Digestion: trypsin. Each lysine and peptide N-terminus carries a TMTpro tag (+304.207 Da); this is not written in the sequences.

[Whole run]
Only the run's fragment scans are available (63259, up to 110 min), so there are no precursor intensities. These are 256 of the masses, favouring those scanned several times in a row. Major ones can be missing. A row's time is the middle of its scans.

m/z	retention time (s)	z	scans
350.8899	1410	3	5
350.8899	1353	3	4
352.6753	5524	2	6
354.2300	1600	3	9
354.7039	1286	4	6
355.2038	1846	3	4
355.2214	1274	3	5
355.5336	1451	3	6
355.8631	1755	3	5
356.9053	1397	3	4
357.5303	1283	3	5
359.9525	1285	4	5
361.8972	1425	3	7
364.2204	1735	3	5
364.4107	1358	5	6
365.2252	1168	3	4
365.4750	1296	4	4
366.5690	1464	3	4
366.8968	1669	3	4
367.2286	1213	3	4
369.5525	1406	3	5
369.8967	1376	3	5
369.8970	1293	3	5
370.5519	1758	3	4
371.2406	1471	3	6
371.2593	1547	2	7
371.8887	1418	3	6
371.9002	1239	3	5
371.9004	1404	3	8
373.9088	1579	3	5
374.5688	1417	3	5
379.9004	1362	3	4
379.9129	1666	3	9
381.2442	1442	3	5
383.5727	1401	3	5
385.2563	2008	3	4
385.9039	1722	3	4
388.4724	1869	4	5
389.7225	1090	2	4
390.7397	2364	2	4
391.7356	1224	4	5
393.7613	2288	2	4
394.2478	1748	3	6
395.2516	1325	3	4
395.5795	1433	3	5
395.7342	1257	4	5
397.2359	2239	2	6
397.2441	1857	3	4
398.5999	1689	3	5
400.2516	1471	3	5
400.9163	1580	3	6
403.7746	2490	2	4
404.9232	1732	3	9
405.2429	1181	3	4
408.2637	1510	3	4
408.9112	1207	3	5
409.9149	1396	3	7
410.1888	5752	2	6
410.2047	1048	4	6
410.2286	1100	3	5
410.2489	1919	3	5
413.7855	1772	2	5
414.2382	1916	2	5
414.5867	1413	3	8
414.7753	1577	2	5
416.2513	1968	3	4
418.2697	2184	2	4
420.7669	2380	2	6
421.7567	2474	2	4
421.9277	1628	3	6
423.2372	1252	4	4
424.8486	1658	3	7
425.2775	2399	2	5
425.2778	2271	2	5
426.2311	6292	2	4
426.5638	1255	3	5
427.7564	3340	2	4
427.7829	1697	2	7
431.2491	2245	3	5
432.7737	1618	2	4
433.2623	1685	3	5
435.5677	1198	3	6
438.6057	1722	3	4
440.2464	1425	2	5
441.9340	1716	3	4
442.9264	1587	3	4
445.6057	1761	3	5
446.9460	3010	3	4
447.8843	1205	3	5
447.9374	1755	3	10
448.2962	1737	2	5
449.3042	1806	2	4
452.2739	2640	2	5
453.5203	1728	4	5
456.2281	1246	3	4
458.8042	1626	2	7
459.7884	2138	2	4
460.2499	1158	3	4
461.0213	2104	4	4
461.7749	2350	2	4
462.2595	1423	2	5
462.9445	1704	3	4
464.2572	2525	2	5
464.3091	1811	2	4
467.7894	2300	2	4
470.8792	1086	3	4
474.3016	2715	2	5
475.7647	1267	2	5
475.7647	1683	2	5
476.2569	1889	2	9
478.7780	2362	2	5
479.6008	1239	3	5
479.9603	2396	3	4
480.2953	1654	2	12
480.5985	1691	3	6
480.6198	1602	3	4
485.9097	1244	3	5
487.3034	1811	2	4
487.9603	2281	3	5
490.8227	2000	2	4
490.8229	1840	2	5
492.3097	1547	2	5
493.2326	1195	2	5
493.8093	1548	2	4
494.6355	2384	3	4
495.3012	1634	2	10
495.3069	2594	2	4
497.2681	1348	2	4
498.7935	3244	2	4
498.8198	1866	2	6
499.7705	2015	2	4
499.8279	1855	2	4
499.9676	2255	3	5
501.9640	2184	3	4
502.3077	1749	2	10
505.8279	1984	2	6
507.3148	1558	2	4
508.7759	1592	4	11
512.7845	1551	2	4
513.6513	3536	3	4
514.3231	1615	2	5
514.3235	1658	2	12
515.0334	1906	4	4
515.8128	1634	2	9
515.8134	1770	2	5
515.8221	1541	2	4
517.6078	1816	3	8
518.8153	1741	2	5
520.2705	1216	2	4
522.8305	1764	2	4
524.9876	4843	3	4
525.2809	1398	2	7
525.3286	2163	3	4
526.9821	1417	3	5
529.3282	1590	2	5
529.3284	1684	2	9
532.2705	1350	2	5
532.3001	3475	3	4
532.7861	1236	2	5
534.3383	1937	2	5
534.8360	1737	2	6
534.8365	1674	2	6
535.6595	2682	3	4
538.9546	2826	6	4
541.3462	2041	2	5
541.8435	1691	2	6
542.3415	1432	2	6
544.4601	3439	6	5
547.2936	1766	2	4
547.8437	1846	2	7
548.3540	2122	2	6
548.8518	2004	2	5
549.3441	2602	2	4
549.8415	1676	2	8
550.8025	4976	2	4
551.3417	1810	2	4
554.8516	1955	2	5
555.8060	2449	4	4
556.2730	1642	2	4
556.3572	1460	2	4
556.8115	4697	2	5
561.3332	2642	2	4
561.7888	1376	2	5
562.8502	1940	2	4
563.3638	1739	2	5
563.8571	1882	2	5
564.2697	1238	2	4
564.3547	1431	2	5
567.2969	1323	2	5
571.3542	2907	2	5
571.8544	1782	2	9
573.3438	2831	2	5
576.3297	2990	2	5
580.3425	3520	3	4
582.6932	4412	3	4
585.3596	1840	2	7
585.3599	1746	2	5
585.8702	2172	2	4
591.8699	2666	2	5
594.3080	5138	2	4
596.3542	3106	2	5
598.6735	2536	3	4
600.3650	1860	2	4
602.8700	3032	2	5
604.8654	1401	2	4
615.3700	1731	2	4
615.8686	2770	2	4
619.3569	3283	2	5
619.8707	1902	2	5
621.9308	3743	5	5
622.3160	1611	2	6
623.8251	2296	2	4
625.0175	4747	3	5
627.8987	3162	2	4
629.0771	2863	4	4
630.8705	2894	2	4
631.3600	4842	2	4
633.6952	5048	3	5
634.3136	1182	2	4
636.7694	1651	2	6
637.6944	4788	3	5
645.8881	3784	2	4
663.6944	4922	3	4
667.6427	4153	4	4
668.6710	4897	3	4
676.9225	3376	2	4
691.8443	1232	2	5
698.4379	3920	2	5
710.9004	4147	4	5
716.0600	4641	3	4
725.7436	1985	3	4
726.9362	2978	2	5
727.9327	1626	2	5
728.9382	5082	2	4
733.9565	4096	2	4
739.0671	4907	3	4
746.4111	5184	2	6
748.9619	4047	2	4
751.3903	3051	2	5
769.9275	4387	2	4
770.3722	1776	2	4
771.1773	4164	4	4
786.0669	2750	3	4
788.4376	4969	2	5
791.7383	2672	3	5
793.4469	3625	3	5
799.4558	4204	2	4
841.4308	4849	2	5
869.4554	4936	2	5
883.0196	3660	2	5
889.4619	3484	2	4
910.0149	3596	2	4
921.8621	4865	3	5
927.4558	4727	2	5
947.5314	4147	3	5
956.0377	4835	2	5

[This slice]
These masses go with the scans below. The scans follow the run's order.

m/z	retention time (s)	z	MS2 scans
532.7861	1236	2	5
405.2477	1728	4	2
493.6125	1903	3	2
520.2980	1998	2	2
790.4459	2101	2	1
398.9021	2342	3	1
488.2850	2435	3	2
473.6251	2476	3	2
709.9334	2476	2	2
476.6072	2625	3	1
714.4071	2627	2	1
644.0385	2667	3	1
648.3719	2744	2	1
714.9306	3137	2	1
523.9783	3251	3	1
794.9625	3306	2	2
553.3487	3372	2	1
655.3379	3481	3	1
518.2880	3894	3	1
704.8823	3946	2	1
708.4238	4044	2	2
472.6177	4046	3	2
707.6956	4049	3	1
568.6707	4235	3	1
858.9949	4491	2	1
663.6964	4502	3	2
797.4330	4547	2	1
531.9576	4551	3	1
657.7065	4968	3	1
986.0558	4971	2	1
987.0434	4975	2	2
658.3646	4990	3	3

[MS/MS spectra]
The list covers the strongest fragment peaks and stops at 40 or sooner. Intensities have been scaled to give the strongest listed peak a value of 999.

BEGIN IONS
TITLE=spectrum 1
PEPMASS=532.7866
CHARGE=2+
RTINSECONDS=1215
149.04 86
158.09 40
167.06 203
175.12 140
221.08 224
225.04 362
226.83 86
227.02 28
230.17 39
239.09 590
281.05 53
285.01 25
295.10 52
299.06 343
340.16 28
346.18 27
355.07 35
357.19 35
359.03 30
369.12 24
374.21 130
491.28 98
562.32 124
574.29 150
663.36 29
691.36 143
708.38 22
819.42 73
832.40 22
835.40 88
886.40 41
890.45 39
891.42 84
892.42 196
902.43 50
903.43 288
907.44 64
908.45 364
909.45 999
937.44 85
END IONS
Fragment assignments:
m/z 175.12: y1 +R
m/z 374.21: y3 +QA
m/z 574.29: y5 +AE
m/z 491.28: b2 +GE
m/z 562.32: b3 +A
m/z 691.36: b4 +E
m/z 819.42: b5 +Q
m/z 890.45: b6 +A
m/z 158.09: y1-NH3
m/z 357.19: y3-NH3
m/z 663.36: a4
ID: GEAEQAR
Assignment confidence: probable, 95%
Other contenders: nothing close

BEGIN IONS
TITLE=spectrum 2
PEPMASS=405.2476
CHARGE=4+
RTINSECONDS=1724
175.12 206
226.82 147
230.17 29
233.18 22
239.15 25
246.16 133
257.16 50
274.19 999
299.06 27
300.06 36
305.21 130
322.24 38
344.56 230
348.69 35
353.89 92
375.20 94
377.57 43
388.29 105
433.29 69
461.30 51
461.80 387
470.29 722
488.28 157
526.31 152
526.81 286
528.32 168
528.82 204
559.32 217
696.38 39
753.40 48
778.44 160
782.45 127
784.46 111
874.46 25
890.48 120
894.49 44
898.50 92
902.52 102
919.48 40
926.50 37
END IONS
Fragment assignments:
m/z 175.12: y1 +R
m/z 246.16: y2 +A
m/z 375.20: y3 +E
m/z 488.28: y4 +I
m/z 559.32: y5 +A
m/z 696.38: y6 +H
m/z 348.69: y6^2
m/z 753.40: y7 +G
m/z 433.29: b2^2 +QK
m/z 461.80: b3^2 +G
m/z 353.89: b4^3 +H
m/z 377.57: b5^3 +A
m/z 305.21: cleaved tag
ID: QKGHAIEAR
Assignment confidence: secure, 99%
Other contenders: nothing close

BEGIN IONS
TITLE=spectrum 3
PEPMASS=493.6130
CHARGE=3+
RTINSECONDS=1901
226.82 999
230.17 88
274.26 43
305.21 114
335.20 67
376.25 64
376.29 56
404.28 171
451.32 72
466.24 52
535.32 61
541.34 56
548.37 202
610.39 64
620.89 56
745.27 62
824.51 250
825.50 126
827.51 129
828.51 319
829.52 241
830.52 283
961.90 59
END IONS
Fragment assignments:
m/z 451.32: y1 +K
m/z 548.37: y2 +P
m/z 404.28: b1 +V
m/z 541.34: b2 +H
m/z 335.20: b3^2 +Q
m/z 466.24: b5^2 +M(+15.99)D
m/z 376.29: a1
m/z 305.21: cleaved tag
ID: VHQM(+15.99)DPK
Assignment confidence: secure, 99%
Other contenders: nothing close

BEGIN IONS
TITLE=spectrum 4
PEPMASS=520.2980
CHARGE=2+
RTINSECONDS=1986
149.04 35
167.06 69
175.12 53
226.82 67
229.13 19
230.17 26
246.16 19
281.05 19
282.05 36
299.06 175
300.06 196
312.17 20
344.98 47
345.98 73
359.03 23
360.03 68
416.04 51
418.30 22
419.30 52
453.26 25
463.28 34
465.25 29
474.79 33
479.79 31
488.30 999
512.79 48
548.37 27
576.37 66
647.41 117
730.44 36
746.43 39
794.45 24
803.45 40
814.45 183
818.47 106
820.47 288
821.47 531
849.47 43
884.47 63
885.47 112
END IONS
Fragment assignments:
m/z 175.12: y1 +R
m/z 246.16: y2 +A
m/z 463.28: b2 +GT
m/z 576.37: b3 +L
m/z 647.41: b4 +A
m/z 794.45: b5 +M(+15.99)
m/z 229.13: y2-NH3
m/z 730.44: b5-CH4SO
m/z 548.37: a3
m/z 488.30: precursor-CH4SO^2
ID: GTLAM(+15.99)AR
Assignment confidence: uncertain, 60%
Other contenders: GTIAM(+15.99)AR, outside chance, 30%
The I/L forms fit the peaks equally well.

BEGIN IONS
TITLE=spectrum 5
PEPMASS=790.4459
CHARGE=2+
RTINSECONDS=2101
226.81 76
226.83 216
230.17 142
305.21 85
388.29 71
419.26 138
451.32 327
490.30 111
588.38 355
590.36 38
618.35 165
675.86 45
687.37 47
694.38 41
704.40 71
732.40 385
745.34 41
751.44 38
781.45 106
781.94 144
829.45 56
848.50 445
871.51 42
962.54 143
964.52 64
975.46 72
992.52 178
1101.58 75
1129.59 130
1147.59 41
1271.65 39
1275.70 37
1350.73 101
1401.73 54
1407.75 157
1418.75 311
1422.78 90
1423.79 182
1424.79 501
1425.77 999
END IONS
Fragment assignments:
m/z 451.32: y1 +K
m/z 588.38: y2 +H
m/z 751.44: y3 +Y
m/z 848.50: y4 +P
m/z 962.54: y5 +N
m/z 419.26: b1 +N
m/z 490.30: b2 +A
m/z 618.35: b3 +Q
m/z 732.40: b4 +N
m/z 829.45: b5 +P
m/z 992.52: b6 +Y
m/z 590.36: a3
m/z 704.40: a4
m/z 964.52: a6
m/z 781.94: precursor-NH3^2
m/z 305.21: cleaved tag
ID: NAQNPYHK
Assignment confidence: secure, 99%
Other contenders: nothing close

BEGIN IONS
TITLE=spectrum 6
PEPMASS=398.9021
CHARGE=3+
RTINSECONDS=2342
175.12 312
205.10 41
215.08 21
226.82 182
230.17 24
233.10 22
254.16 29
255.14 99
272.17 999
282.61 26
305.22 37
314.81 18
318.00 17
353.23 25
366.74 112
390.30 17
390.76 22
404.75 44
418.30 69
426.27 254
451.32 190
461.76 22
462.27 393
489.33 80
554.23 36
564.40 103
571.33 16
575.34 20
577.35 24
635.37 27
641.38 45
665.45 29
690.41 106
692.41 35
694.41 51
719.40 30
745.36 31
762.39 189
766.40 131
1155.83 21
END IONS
Fragment assignments:
m/z 175.12: y1 +R
m/z 272.17: y2 +P
m/z 418.30: b1 +L
m/z 489.33: b2 +A
m/z 404.75: b4^2 +YR
m/z 462.27: b5^2 +D
m/z 254.16: y2-H2O
m/z 255.14: y2-NH3
m/z 390.30: a1
m/z 305.22: cleaved tag
ID: LAYRDPR
Assignment confidence: probable, 85%
Other contenders: something else, outside chance, 15%

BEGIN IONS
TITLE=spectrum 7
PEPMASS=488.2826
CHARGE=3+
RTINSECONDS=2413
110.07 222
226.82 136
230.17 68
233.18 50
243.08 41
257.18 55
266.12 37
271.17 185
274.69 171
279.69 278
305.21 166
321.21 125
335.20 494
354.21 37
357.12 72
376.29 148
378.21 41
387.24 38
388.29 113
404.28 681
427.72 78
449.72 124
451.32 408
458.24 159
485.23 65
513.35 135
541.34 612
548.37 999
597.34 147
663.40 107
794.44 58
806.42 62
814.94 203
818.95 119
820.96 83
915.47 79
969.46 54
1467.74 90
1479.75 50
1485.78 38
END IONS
Compared with scan 3, the neutral mass is about 15.99 Da lighter. Shared peaks include that scan's b1, b2, b3^2, y1 and y2. Shifted by that mass, divided by the ion's charge: scan 3's b5^2 to 458.24.
Fragment assignments:
m/z 451.32: y1 +K
m/z 548.37: y2 +P
m/z 274.69: y2^2
m/z 663.40: y3 +D
m/z 794.44: y4 +M
m/z 404.28: b1 +V
m/z 541.34: b2 +H
m/z 271.17: b2^2
m/z 335.20: b3^2 +Q
m/z 915.47: b5 +MD
m/z 458.24: b5^2
m/z 449.72: b5-NH3^2
m/z 376.29: a1
m/z 513.35: a2
m/z 266.12: internal HQ
m/z 110.07: imm H
m/z 305.21: cleaved tag
ID: VHQMDPK
Assignment confidence: secure, 99%
Other contenders: nothing close

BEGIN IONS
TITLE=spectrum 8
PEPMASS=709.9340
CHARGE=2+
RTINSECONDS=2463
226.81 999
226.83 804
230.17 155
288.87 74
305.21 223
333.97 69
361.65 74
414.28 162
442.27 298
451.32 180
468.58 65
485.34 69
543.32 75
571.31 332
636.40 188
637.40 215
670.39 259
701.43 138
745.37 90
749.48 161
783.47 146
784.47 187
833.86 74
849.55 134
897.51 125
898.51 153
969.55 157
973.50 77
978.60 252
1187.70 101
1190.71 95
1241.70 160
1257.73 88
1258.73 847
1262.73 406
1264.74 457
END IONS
Fragment assignments:
m/z 451.32: y1 +K
m/z 636.40: y3 +NA
m/z 749.48: y4 +L
m/z 442.27: b1 +H
m/z 571.31: b2 +E
m/z 670.39: b3 +V
m/z 783.47: b4 +L
m/z 897.51: b5 +N
m/z 414.28: a1
m/z 543.32: a2
m/z 305.21: cleaved tag
ID: HEVLNAK
Assignment confidence: secure, 99%
Other contenders: nothing close

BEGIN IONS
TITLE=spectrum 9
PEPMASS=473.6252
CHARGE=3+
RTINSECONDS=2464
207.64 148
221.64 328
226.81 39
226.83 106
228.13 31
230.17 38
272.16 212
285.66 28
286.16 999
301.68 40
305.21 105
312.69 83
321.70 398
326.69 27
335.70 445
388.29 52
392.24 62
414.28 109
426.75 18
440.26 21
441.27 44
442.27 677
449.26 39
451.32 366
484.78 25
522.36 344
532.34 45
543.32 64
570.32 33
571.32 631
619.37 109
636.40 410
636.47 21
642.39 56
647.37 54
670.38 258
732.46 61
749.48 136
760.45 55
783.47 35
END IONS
Same neutral mass as scan 8, in a different charge state and at about the same time. Shared peaks include scan 8's b1, b2, b3, b4, y1, y3 and y4.
Fragment assignments:
m/z 451.32: y1 +K
m/z 522.36: y2 +A
m/z 636.40: y3 +N
m/z 749.48: y4 +L
m/z 442.27: b1 +H
m/z 221.64: b1^2
m/z 571.32: b2 +E
m/z 286.16: b2^2
m/z 670.38: b3 +V
m/z 335.70: b3^2
m/z 783.47: b4 +L
m/z 392.24: b4^2
m/z 449.26: b5^2 +N
m/z 484.78: b6^2 +A
m/z 619.37: y3-NH3
m/z 732.46: y4-NH3
m/z 326.69: b3-H2O^2
m/z 440.26: b5-H2O^2
m/z 414.28: a1
m/z 543.32: a2
m/z 642.39: a3
m/z 228.13: internal LN
m/z 305.21: cleaved tag
ID: HEVLNAK
Assignment confidence: secure, 99%
Other contenders: nothing close

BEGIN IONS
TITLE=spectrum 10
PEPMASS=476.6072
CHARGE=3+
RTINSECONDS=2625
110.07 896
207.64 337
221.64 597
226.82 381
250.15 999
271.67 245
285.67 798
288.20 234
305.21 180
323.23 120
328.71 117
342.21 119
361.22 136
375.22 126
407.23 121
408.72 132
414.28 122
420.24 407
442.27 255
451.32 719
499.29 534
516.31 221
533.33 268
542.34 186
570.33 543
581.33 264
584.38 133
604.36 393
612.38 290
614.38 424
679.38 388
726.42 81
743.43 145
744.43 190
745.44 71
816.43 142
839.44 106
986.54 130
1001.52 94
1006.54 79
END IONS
Fragment assignments:
m/z 288.20: y2 +LR
m/z 516.31: y4 +VE
m/z 679.38: y5 +Y
m/z 816.43: y6 +H
m/z 408.72: y6^2
m/z 986.54: y8 +GL
m/z 442.27: b1 +H
m/z 221.64: b1^2
m/z 499.29: b2 +G
m/z 250.15: b2^2
m/z 612.38: b3 +L
m/z 375.22: b4^2 +H
m/z 414.28: a1
m/z 584.38: a3
m/z 110.07: imm H
m/z 305.21: cleaved tag
ID: HGLHYVELR
Assignment confidence: secure, 99%
Other contenders: nothing close

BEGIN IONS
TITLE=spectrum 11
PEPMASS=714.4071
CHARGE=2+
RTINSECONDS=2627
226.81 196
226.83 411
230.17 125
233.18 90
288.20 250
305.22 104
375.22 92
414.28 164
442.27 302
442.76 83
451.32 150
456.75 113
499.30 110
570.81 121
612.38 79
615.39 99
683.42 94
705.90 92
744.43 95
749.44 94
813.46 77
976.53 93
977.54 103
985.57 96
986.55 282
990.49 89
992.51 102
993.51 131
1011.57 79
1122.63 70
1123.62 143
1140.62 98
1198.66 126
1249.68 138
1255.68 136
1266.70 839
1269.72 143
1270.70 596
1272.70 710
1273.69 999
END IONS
The same neutral mass as scan 10, in a different charge state and at about the same time. The peaks in common include scan 10's b1, b2, b3, b4^2 and y2.
Fragment assignments:
m/z 288.20: y2 +LR
m/z 442.27: b1 +H
m/z 499.30: b2 +G
m/z 612.38: b3 +L
m/z 749.44: b4 +H
m/z 375.22: b4^2
m/z 456.75: b5^2 +Y
m/z 1011.57: b6 +V
m/z 1140.62: b7 +E
m/z 570.81: b7^2
m/z 414.28: a1
m/z 705.90: precursor-NH3^2
m/z 305.22: cleaved tag
ID: HGLHYVELR
Assignment confidence: secure, 99%
Other contenders: nothing close

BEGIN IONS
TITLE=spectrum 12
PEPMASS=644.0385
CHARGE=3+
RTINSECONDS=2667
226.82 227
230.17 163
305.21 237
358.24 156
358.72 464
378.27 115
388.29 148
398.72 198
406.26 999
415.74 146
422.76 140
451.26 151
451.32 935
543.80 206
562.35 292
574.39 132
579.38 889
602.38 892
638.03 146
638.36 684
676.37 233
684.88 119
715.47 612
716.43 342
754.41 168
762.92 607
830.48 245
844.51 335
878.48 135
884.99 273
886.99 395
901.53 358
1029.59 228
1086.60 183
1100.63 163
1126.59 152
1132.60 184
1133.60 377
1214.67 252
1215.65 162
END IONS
Fragment assignments:
m/z 451.32: y1 +K
m/z 579.38: y2 +Q
m/z 716.43: y3 +H
m/z 358.72: y3^2
m/z 830.48: y4 +N
m/z 415.74: y4^2
m/z 451.26: y5^2 +A
m/z 1086.60: y7 +GQ
m/z 543.80: y7^2
m/z 1215.65: y8 +E
m/z 762.92: y11^2 +PVL
m/z 406.26: b1 +T
m/z 602.38: b3 +PV
m/z 715.47: b4 +L
m/z 844.51: b5 +E
m/z 901.53: b6 +G
m/z 1029.59: b7 +Q
m/z 1100.63: b8 +A
m/z 1214.67: b9 +N
m/z 676.37: b10^2 +H
m/z 562.35: y2-NH3
m/z 754.41: y11-NH3^2
m/z 378.27: a1
m/z 574.39: a3
m/z 638.03: precursor-H2O^3
m/z 638.36: precursor-NH3^3
m/z 305.21: cleaved tag
ID: TPVLEGQANHQK
Assignment confidence: secure, 99%
Other contenders: nothing close

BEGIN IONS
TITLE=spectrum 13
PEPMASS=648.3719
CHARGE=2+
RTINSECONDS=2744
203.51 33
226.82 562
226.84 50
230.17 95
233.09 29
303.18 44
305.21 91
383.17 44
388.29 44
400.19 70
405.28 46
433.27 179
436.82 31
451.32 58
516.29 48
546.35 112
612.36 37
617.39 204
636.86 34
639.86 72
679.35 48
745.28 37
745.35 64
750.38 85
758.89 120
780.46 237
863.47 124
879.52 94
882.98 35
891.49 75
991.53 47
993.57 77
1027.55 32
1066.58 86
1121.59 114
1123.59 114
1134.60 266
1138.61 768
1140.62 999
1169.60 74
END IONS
Fragment assignments:
m/z 303.18: y2 +QR
m/z 516.29: y4 +VN
m/z 679.35: y5 +Y
m/z 750.38: y6 +A
m/z 863.47: y7 +L
m/z 433.27: b1 +Q
m/z 546.35: b2 +L
m/z 617.39: b3 +A
m/z 780.46: b4 +Y
m/z 879.52: b5 +V
m/z 993.57: b6 +N
m/z 400.19: y3-NH3
m/z 405.28: a1
m/z 639.86: precursor-NH3^2
m/z 305.21: cleaved tag
ID: QLAYVNQR
Assignment confidence: secure, 99%
Other contenders: nothing close

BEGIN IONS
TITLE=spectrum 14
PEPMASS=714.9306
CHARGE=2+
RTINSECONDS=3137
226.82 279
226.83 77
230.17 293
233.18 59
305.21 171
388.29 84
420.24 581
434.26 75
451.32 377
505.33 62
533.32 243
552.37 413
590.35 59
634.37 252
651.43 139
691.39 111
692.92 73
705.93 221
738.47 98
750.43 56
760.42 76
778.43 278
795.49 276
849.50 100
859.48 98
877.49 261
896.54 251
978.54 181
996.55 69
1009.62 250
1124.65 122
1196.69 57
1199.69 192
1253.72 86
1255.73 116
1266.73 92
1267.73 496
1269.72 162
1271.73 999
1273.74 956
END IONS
Fragment assignments:
m/z 451.32: y1 +K
m/z 552.37: y2 +T
m/z 651.43: y3 +V
m/z 738.47: y4 +S
m/z 795.49: y5 +G
m/z 896.54: y6 +T
m/z 1009.62: y7 +L
m/z 420.24: b1 +D
m/z 533.32: b2 +L
m/z 634.37: b3 +T
m/z 691.39: b4 +G
m/z 778.43: b5 +S
m/z 877.49: b6 +V
m/z 978.54: b7 +T
m/z 760.42: b5-H2O
m/z 859.48: b6-H2O
m/z 505.33: a2
m/z 750.43: a5
m/z 849.50: a6
m/z 705.93: precursor-H2O^2
m/z 305.21: cleaved tag
ID: DLTGSVTK
Assignment confidence: secure, 99%
Other contenders: nothing close

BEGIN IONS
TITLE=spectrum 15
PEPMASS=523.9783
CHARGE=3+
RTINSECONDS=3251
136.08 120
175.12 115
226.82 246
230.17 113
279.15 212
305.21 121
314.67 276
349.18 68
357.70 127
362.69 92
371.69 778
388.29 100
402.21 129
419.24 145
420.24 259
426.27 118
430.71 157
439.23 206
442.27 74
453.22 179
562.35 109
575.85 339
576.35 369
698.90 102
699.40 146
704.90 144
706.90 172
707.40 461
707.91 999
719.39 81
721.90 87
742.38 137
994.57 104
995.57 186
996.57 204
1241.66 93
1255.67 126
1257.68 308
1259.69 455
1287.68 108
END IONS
Fragment assignments:
m/z 175.12: y1 +R
m/z 419.24: y3 +PF
m/z 426.27: y4^2 +K
m/z 575.85: y7^2 +LGE
m/z 420.24: b1 +D
m/z 719.39: b4 +LGE
m/z 576.35: b5^2 +K
m/z 402.21: y3-NH3
m/z 562.35: a3
m/z 305.21: cleaved tag
ID: DLGEKPFR
Assignment confidence: secure, 98%
Other contenders: nothing close

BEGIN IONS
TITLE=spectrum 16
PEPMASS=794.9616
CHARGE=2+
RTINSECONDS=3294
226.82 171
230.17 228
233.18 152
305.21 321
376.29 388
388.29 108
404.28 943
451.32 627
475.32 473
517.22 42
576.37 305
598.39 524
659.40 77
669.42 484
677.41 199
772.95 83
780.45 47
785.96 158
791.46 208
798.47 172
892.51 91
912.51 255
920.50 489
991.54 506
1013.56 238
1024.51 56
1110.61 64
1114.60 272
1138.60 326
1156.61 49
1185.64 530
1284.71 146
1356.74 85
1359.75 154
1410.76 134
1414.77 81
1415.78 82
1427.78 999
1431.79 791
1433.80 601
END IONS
Fragment assignments:
m/z 451.32: y1 +K
m/z 598.39: y2 +F
m/z 669.42: y3 +A
m/z 798.47: y4 +E
m/z 912.51: y5 +N
m/z 1013.56: y6 +T
m/z 1114.60: y7 +T
m/z 1185.64: y8 +A
m/z 404.28: b1 +V
m/z 475.32: b2 +A
m/z 576.37: b3 +T
m/z 677.41: b4 +T
m/z 791.46: b5 +N
m/z 920.50: b6 +E
m/z 991.54: b7 +A
m/z 1138.60: b8 +F
m/z 780.45: y4-H2O
m/z 659.40: b4-H2O
m/z 376.29: a1
m/z 892.51: a6
m/z 1110.61: a8
m/z 785.96: precursor-H2O^2
m/z 305.21: cleaved tag
ID: VATTNEAFK
Assignment confidence: secure, 99%
Other contenders: nothing close

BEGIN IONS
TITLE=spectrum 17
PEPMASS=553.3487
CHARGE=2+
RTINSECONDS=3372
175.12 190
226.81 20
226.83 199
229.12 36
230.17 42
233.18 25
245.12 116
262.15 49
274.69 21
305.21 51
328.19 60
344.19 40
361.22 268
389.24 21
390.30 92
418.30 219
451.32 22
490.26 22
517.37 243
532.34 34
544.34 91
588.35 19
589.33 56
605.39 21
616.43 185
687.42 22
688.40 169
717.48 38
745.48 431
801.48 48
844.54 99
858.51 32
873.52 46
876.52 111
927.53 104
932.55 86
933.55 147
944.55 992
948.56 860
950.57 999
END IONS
Fragment assignments:
m/z 175.12: y1 +R
m/z 262.15: y2 +S
m/z 361.22: y3 +V
m/z 490.26: y4 +E
m/z 589.33: y5 +V
m/z 688.40: y6 +V
m/z 418.30: b1 +I
m/z 517.37: b2 +V
m/z 616.43: b3 +V
m/z 745.48: b4 +E
m/z 844.54: b5 +V
m/z 245.12: y2-NH3
m/z 344.19: y3-NH3
m/z 390.30: a1
m/z 717.48: a4
m/z 544.34: precursor-H2O^2
m/z 328.19: internal VVE
m/z 305.21: cleaved tag
ID: IVVEVSR
Assignment confidence: secure, 99%
Other contenders: nothing close

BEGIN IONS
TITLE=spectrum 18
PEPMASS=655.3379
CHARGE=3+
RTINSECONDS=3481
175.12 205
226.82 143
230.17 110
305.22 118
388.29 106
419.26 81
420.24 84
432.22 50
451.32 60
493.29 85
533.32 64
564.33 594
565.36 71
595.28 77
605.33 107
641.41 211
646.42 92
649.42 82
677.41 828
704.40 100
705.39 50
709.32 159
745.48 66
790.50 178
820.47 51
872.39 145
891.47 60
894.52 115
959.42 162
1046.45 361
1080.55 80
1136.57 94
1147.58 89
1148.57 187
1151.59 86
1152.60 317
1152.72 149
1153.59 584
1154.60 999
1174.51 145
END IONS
Fragment assignments:
m/z 175.12: y1 +R
m/z 432.22: y3 +QE
m/z 595.28: y4 +Y
m/z 709.32: y5 +N
m/z 872.39: y6 +Y
m/z 959.42: y7 +S
m/z 1046.45: y8 +S
m/z 1174.51: y9 +Q
m/z 493.29: b2 +ST
m/z 564.33: b3 +A
m/z 677.41: b4 +L
m/z 790.50: b5 +L
m/z 649.42: a4
m/z 305.22: cleaved tag
ID: STALLQSSYNYQER
Assignment confidence: secure, 99%
Other contenders: nothing close

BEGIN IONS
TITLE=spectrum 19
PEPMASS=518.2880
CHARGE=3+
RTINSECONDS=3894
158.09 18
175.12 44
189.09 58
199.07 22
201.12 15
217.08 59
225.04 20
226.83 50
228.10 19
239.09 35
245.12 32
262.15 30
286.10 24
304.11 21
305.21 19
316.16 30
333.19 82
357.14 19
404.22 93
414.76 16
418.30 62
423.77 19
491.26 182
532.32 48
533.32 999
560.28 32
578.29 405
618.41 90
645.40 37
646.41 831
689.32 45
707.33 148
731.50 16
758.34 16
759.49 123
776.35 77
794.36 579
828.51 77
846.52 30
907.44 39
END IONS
Fragment assignments:
m/z 175.12: y1 +R
m/z 262.15: y2 +S
m/z 333.19: y3 +A
m/z 404.22: y4 +A
m/z 491.26: y5 +S
m/z 578.29: y6 +S
m/z 707.33: y7 +E
m/z 794.36: y8 +S
m/z 907.44: y9 +I
m/z 418.30: b1 +L
m/z 533.32: b2 +D
m/z 646.41: b3 +I
m/z 759.49: b4 +I
m/z 846.52: b5 +S
m/z 158.09: y1-NH3
m/z 245.12: y2-NH3
m/z 316.16: y3-NH3
m/z 560.28: y6-H2O
m/z 689.32: y7-H2O
m/z 776.35: y8-H2O
m/z 828.51: b5-H2O
m/z 618.41: a3
m/z 731.50: a4
m/z 189.09: internal SE-CO
m/z 199.07: internal SE-H2O
m/z 201.12: internal IS
m/z 217.08: internal SE
m/z 286.10: internal SES-H2O
m/z 304.11: internal SES
m/z 305.21: cleaved tag
ID: LDIISESSAASR
Assignment confidence: secure, 99%
Other contenders: nothing close

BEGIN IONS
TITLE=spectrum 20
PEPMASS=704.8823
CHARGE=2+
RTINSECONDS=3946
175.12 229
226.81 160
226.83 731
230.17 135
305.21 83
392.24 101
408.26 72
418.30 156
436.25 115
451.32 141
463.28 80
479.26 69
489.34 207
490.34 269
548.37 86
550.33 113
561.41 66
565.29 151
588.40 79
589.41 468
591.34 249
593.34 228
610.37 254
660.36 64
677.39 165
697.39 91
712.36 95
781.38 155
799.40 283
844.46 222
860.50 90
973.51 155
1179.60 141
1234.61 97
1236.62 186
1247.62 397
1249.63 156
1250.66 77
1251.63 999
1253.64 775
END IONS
Fragment assignments:
m/z 175.12: y1 +R
m/z 610.37: y5
m/z 697.39: y6 +S
m/z 844.46: y7 +F
m/z 973.51: y8 +E
m/z 436.25: b1 +M
m/z 565.29: b2 +E
m/z 712.36: b3 +F
m/z 799.40: b4 +S
m/z 593.34: y5-NH3
m/z 781.38: b4-H2O
m/z 408.26: a1
m/z 305.21: cleaved tag
ID: MEFSPPLQR
Assignment confidence: secure, 99%
Other contenders: nothing close

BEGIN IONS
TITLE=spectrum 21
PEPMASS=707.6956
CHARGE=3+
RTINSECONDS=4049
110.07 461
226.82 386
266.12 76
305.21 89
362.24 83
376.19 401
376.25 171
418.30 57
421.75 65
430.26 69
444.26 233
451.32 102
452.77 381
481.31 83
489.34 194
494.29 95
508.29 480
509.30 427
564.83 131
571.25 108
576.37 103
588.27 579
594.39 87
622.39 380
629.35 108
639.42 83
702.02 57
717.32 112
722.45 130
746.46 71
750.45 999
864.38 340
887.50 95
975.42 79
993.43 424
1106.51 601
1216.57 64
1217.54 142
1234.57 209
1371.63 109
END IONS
Fragment assignments:
m/z 376.19: y3 +NSR
m/z 588.27: y5 +PD
m/z 717.32: y6 +E
m/z 864.38: y7 +F
m/z 993.43: y8 +E
m/z 1106.51: y9 +L
m/z 1234.57: y10 +Q
m/z 1371.63: y11 +H
m/z 362.24: b1 +G
m/z 509.30: b2 +F
m/z 622.39: b3 +L
m/z 750.45: b4 +Q
m/z 887.50: b5 +H
m/z 444.26: b5^2
m/z 508.29: b6^2 +Q
m/z 564.83: b7^2 +L
m/z 629.35: b8^2 +E
m/z 571.25: y5-NH3
m/z 975.42: y8-H2O
m/z 1216.57: y10-H2O
m/z 1217.54: y10-NH3
m/z 481.31: a2
m/z 594.39: a3
m/z 722.45: a4
m/z 702.02: precursor-NH3^3
m/z 266.12: internal QH
m/z 110.07: imm H
m/z 305.21: cleaved tag
ID: GFLQHQLEFEPDNSR
Assignment confidence: secure, 99%
Other contenders: nothing close

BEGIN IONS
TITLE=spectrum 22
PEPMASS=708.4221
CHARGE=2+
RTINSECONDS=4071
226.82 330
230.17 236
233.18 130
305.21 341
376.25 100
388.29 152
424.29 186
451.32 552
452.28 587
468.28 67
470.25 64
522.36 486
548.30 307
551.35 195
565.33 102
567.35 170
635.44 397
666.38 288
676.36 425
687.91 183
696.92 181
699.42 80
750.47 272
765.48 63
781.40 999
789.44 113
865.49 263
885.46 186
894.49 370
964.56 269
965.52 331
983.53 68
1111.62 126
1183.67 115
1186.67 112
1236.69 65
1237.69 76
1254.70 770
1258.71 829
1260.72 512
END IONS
Fragment assignments:
m/z 451.32: y1 +K
m/z 522.36: y2 +A
m/z 635.44: y3 +I
m/z 750.47: y4 +D
m/z 865.49: y5 +D
m/z 964.56: y6 +V
m/z 452.28: b1 +F
m/z 551.35: b2 +V
m/z 666.38: b3 +D
m/z 781.40: b4 +D
m/z 894.49: b5 +I
m/z 965.52: b6 +A
m/z 424.29: a1
m/z 699.42: precursor-H2O^2
m/z 305.21: cleaved tag
ID: FVDDIAK
Assignment confidence: secure, 99%
Other contenders: nothing close

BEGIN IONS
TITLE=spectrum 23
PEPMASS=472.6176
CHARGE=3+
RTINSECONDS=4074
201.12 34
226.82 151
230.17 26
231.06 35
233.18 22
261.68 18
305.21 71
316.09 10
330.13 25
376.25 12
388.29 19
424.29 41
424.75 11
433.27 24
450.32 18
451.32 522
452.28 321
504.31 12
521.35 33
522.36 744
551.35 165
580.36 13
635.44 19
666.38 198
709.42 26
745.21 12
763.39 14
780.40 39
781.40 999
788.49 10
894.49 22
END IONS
Same neutral mass as scan 22, in a different charge state and at about the same time. The peaks in common include scan 22's b1, b2, b3, b4, b5, y1, y2 and y3.
Fragment assignments:
m/z 451.32: y1 +K
m/z 522.36: y2 +A
m/z 261.68: y2^2
m/z 635.44: y3 +I
m/z 452.28: b1 +F
m/z 551.35: b2 +V
m/z 666.38: b3 +D
m/z 781.40: b4 +D
m/z 894.49: b5 +I
m/z 763.39: b4-H2O
m/z 424.29: a1
m/z 231.06: internal DD
m/z 330.13: internal VDD
m/z 305.21: cleaved tag
ID: FVDDIAK
Assignment confidence: secure, 99%
Other contenders: nothing close

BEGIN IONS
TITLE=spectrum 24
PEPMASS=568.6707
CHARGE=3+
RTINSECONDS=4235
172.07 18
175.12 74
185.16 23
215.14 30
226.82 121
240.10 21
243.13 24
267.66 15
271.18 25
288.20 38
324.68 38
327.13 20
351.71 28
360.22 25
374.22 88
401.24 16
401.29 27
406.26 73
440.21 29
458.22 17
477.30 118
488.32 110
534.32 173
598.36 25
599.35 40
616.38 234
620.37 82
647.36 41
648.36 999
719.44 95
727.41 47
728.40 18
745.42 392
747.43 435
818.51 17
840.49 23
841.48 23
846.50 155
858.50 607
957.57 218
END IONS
Fragment assignments:
m/z 175.12: y1 +R
m/z 288.20: y2 +L
m/z 401.29: y3 +L
m/z 488.32: y4 +S
m/z 616.38: y5 +Q
m/z 745.42: y6 +E
m/z 858.50: y7 +I
m/z 957.57: y8 +V
m/z 406.26: b1 +T
m/z 477.30: b2 +A
m/z 534.32: b3 +G
m/z 648.36: b4 +N
m/z 747.43: b5 +V
m/z 846.50: b6 +V
m/z 271.18: y2-NH3
m/z 598.36: y5-H2O
m/z 599.35: y5-NH3
m/z 727.41: y6-H2O
m/z 840.49: y7-H2O
m/z 841.48: y7-NH3
m/z 620.37: a4
m/z 719.44: a5
m/z 818.51: a6
m/z 172.07: internal GN
m/z 215.14: internal IE-CO
m/z 243.13: internal IE
m/z 458.22: internal IEQS
ID: TAGNVVIEQSLLR
Assignment confidence: secure, 99%
Other contenders: nothing close

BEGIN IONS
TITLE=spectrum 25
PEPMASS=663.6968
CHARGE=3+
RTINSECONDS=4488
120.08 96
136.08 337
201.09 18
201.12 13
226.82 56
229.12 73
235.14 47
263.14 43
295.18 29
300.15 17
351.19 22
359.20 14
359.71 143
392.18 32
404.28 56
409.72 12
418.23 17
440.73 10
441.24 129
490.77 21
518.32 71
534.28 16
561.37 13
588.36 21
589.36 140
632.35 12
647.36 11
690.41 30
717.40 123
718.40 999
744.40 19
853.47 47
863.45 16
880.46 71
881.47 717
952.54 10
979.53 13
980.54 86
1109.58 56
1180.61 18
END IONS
Fragment assignments:
m/z 744.40: y7
m/z 534.28: b2 +ND
m/z 647.36: b3 +I
m/z 718.40: b4 +A
m/z 952.54: y9-H2O
m/z 690.41: a4
m/z 300.15: internal DIA
ID: NDIAM(+15.99)GPLINAAALER
Assignment confidence: probable, 90%
Other contenders: nothing close

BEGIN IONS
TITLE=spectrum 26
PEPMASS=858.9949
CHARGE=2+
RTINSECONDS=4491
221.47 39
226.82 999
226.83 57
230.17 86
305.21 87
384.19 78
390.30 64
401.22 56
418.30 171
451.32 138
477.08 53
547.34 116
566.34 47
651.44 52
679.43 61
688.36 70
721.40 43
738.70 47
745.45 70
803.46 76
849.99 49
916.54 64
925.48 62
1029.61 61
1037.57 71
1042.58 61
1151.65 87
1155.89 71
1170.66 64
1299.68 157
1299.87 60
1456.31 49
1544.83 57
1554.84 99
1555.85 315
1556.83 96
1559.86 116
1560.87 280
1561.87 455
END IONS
Fragment assignments:
m/z 401.22: y3 +PER
m/z 688.36: y6 +SLS
m/z 1042.58: y10
m/z 1299.68: y12 +EQ
m/z 418.30: b1 +L
m/z 547.34: b2 +E
m/z 803.46: b5 +QGA
m/z 916.54: b6 +I
m/z 1029.61: b7 +L
m/z 384.19: y3-NH3
m/z 390.30: a1
m/z 849.99: precursor-H2O^2
m/z 305.21: cleaved tag
ID: LEQGAILSLSPER
Assignment confidence: secure, 99%
Other contenders: nothing close

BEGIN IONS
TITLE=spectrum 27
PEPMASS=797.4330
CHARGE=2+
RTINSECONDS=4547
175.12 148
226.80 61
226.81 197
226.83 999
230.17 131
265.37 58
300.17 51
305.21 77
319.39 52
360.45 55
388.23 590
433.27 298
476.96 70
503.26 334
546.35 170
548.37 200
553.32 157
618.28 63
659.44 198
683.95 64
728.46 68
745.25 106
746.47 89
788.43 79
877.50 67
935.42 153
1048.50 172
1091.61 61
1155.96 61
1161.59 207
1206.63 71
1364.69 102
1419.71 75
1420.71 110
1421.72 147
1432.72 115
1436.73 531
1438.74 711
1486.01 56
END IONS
Fragment assignments:
m/z 175.12: y1 +R
m/z 388.23: y4 +AAA
m/z 503.26: y5 +D
m/z 618.28: y6 +D
m/z 935.42: y9 +SMV
m/z 1048.50: y10 +L
m/z 1161.59: y11 +I
m/z 433.27: b1 +Q
m/z 546.35: b2 +I
m/z 659.44: b3 +L
m/z 746.47: b4 +S
m/z 877.50: b5 +M
m/z 1091.61: b7 +VD
m/z 1206.63: b8 +D
m/z 300.17: y3-NH3
m/z 728.46: b4-H2O
m/z 788.43: precursor-H2O^2
m/z 305.21: cleaved tag
ID: QILSMVDDAAAR
Assignment confidence: secure, 99%
Other contenders: nothing close

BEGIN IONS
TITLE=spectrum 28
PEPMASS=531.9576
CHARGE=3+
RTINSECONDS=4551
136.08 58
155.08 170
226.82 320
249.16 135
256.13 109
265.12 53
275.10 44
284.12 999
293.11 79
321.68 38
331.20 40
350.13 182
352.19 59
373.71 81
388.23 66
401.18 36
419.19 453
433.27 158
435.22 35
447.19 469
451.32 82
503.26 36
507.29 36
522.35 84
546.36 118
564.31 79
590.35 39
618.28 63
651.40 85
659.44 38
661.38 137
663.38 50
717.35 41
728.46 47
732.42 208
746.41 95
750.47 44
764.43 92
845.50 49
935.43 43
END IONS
Same neutral mass as scan 27, at another charge and at about the same time. The peaks in common include scan 27's b1, b2, b3, y4, y5, y6 and y9.
Fragment assignments:
m/z 388.23: y4
m/z 503.26: y5 +D
m/z 618.28: y6 +D
m/z 717.35: y7 +V
m/z 935.43: y9 +SM
m/z 433.27: b1 +Q
m/z 546.36: b2 +I
m/z 659.44: b3 +L
m/z 728.46: b4-H2O
ID: QILSMVDDAAAR
Assignment confidence: probable, 90%
Other contenders: nothing close

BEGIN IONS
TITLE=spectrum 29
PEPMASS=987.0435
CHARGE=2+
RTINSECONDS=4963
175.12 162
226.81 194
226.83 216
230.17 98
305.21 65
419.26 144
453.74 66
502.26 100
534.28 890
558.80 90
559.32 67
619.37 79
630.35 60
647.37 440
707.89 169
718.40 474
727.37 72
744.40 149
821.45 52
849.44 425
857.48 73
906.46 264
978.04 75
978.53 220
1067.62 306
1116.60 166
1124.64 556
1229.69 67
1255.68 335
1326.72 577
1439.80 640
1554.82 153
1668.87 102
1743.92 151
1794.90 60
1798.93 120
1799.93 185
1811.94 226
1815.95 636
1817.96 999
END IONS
Compared with scan 25, this peptide measures about 16.00 Da lighter. Recurring here: scan 25's b2, b3, b4 and y7.
Fragment assignments:
m/z 175.12: y1 +R
m/z 559.32: y5
m/z 630.35: y6 +A
m/z 744.40: y7 +N
m/z 857.48: y8 +I
m/z 1067.62: y10 +PL
m/z 1124.64: y11 +G
m/z 1255.68: y12 +M
m/z 1326.72: y13 +A
m/z 1439.80: y14 +I
m/z 1554.82: y15 +D
m/z 419.26: b1 +N
m/z 534.28: b2 +D
m/z 647.37: b3 +I
m/z 718.40: b4 +A
m/z 849.44: b5 +M
m/z 906.46: b6 +G
m/z 1116.60: b8 +PL
m/z 1229.69: b9 +I
m/z 727.37: y7-NH3
m/z 619.37: a3
m/z 821.45: a5
m/z 978.04: precursor-H2O^2
m/z 978.53: precursor-NH3^2
m/z 305.21: cleaved tag
ID: NDIAMGPLINAAALER
Assignment confidence: secure, 99%
Other contenders: nothing close

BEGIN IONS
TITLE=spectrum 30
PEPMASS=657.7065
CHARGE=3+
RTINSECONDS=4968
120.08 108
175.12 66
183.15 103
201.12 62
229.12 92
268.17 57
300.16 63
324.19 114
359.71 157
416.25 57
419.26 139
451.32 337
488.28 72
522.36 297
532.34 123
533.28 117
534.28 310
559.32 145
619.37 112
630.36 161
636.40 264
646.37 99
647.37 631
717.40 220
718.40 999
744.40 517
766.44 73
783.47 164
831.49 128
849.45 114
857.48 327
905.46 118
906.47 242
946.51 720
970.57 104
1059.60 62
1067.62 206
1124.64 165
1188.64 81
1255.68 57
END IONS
Fragment assignments:
m/z 451.32: y1 +K
m/z 522.36: y2 +A
m/z 636.40: y3 +N
m/z 783.47: y4 +F
m/z 419.26: b1 +N
m/z 532.34: b2 +L
m/z 647.37: b3 +D
m/z 718.40: b4 +A
m/z 831.49: b5 +L
m/z 946.51: b6 +D
m/z 1059.60: b7 +L
m/z 1188.64: b8 +E
m/z 766.44: y4-NH3
m/z 619.37: a3
m/z 201.12: internal LD-CO
m/z 229.12: internal LD
m/z 300.16: internal LDA
m/z 120.08: imm F
ID: NLDALDLEFNAK
Assignment confidence: secure, 99%
Other contenders: nothing close
Probable second peptide in the scan: NDIAMGPLINAAALER [z=3] - y1 175.12, y4 488.28, b2 534.28, y5 559.32, y6 630.36, y7 744.40, b5 849.45, y8 857.48, b6 906.47, y9 970.57, y10 1067.62, y11 1124.64, y12 1255.68

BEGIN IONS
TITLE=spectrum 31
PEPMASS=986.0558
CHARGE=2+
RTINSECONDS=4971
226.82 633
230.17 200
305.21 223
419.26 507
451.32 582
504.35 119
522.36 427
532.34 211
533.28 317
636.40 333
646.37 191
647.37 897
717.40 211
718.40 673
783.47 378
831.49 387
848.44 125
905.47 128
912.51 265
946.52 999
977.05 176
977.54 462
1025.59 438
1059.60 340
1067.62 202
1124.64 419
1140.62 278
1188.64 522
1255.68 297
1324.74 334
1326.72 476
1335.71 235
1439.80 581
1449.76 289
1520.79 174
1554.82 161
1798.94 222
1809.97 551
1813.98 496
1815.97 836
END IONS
Same neutral mass as scan 30, in a different charge state and at about the same time. The peaks in common include that scan's b5, b6, b7, b8, y1, y2, y3 and y4.
Fragment assignments:
m/z 451.32: y1 +K
m/z 522.36: y2 +A
m/z 636.40: y3 +N
m/z 783.47: y4 +F
m/z 912.51: y5 +E
m/z 1025.59: y6 +L
m/z 1140.62: y7 +D
m/z 1324.74: y9 +AL
m/z 419.26: b1 +N
m/z 532.34: b2 +L
m/z 647.37: b3 +D
m/z 718.40: b4 +A
m/z 831.49: b5 +L
m/z 946.52: b6 +D
m/z 1059.60: b7 +L
m/z 1188.64: b8 +E
m/z 1335.71: b9 +F
m/z 1449.76: b10 +N
m/z 1520.79: b11 +A
m/z 504.35: a2
m/z 977.05: precursor-H2O^2
m/z 977.54: precursor-NH3^2
m/z 305.21: cleaved tag
ID: NLDALDLEFNAK
Assignment confidence: secure, 99%
Other contenders: nothing close
Probable second peptide in the scan: NDIAMGPLINAAALER [z=2] - y10 1067.62, y11 1124.64, y12 1255.68, y13 1326.72, y14 1439.80

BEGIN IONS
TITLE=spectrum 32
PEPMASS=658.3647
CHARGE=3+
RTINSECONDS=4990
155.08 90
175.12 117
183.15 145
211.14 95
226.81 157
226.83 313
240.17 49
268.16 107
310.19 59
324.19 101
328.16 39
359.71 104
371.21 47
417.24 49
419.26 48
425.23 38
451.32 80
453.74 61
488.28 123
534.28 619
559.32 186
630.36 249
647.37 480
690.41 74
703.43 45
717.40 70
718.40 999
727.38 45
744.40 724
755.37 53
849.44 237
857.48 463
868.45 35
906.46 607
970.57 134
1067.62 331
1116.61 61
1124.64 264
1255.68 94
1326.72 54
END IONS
The same neutral mass as scan 29, at another charge and at about the same time. Recurring here: that scan's y5, y6, y7, y8, y10, y11, y12 and y13.
Fragment assignments:
m/z 175.12: y1 +R
m/z 417.24: y3 +LE
m/z 488.28: y4 +A
m/z 559.32: y5 +A
m/z 630.36: y6 +A
m/z 744.40: y7 +N
m/z 857.48: y8 +I
m/z 970.57: y9 +L
m/z 1067.62: y10 +P
m/z 1124.64: y11 +G
m/z 1255.68: y12 +M
m/z 1326.72: y13 +A
m/z 419.26: b1 +N
m/z 534.28: b2 +D
m/z 647.37: b3 +I
m/z 718.40: b4 +A
m/z 849.44: b5 +M
m/z 906.46: b6 +G
m/z 690.41: a4
m/z 155.08: internal GP
m/z 183.15: internal PL-CO
m/z 211.14: internal PL
m/z 268.16: internal GPL
m/z 328.16: internal NAAA
ID: NDIAMGPLINAAALER
Assignment confidence: secure, 99%
Other contenders: nothing close

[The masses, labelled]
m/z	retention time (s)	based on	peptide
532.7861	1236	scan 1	GEAEQAR
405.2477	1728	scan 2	QKGHAIEAR
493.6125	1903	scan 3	VHQM(+15.99)DPK
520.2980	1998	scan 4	GTLAM(+15.99)AR (I or L uncertain)
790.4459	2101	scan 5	NAQNPYHK
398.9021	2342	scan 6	LAYRDPR
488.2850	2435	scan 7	VHQMDPK
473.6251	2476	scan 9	HEVLNAK
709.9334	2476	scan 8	HEVLNAK
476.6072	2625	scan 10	HGLHYVELR
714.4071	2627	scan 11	HGLHYVELR
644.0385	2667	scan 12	TPVLEGQANHQK
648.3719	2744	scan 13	QLAYVNQR
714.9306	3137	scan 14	DLTGSVTK
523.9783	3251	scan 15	DLGEKPFR
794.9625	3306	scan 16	VATTNEAFK
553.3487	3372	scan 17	IVVEVSR
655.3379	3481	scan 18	STALLQSSYNYQER
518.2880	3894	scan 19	LDIISESSAASR
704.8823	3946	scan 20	MEFSPPLQR
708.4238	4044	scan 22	FVDDIAK
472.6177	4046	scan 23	FVDDIAK
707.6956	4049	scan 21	GFLQHQLEFEPDNSR
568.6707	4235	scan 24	TAGNVVIEQSLLR
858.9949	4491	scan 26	LEQGAILSLSPER
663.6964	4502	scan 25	NDIAM(+15.99)GPLINAAALER
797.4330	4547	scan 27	QILSMVDDAAAR
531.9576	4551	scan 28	QILSMVDDAAAR
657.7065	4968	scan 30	NLDALDLEFNAK
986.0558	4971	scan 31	NLDALDLEFNAK
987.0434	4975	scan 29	NDIAMGPLINAAALER
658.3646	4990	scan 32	NDIAMGPLINAAALER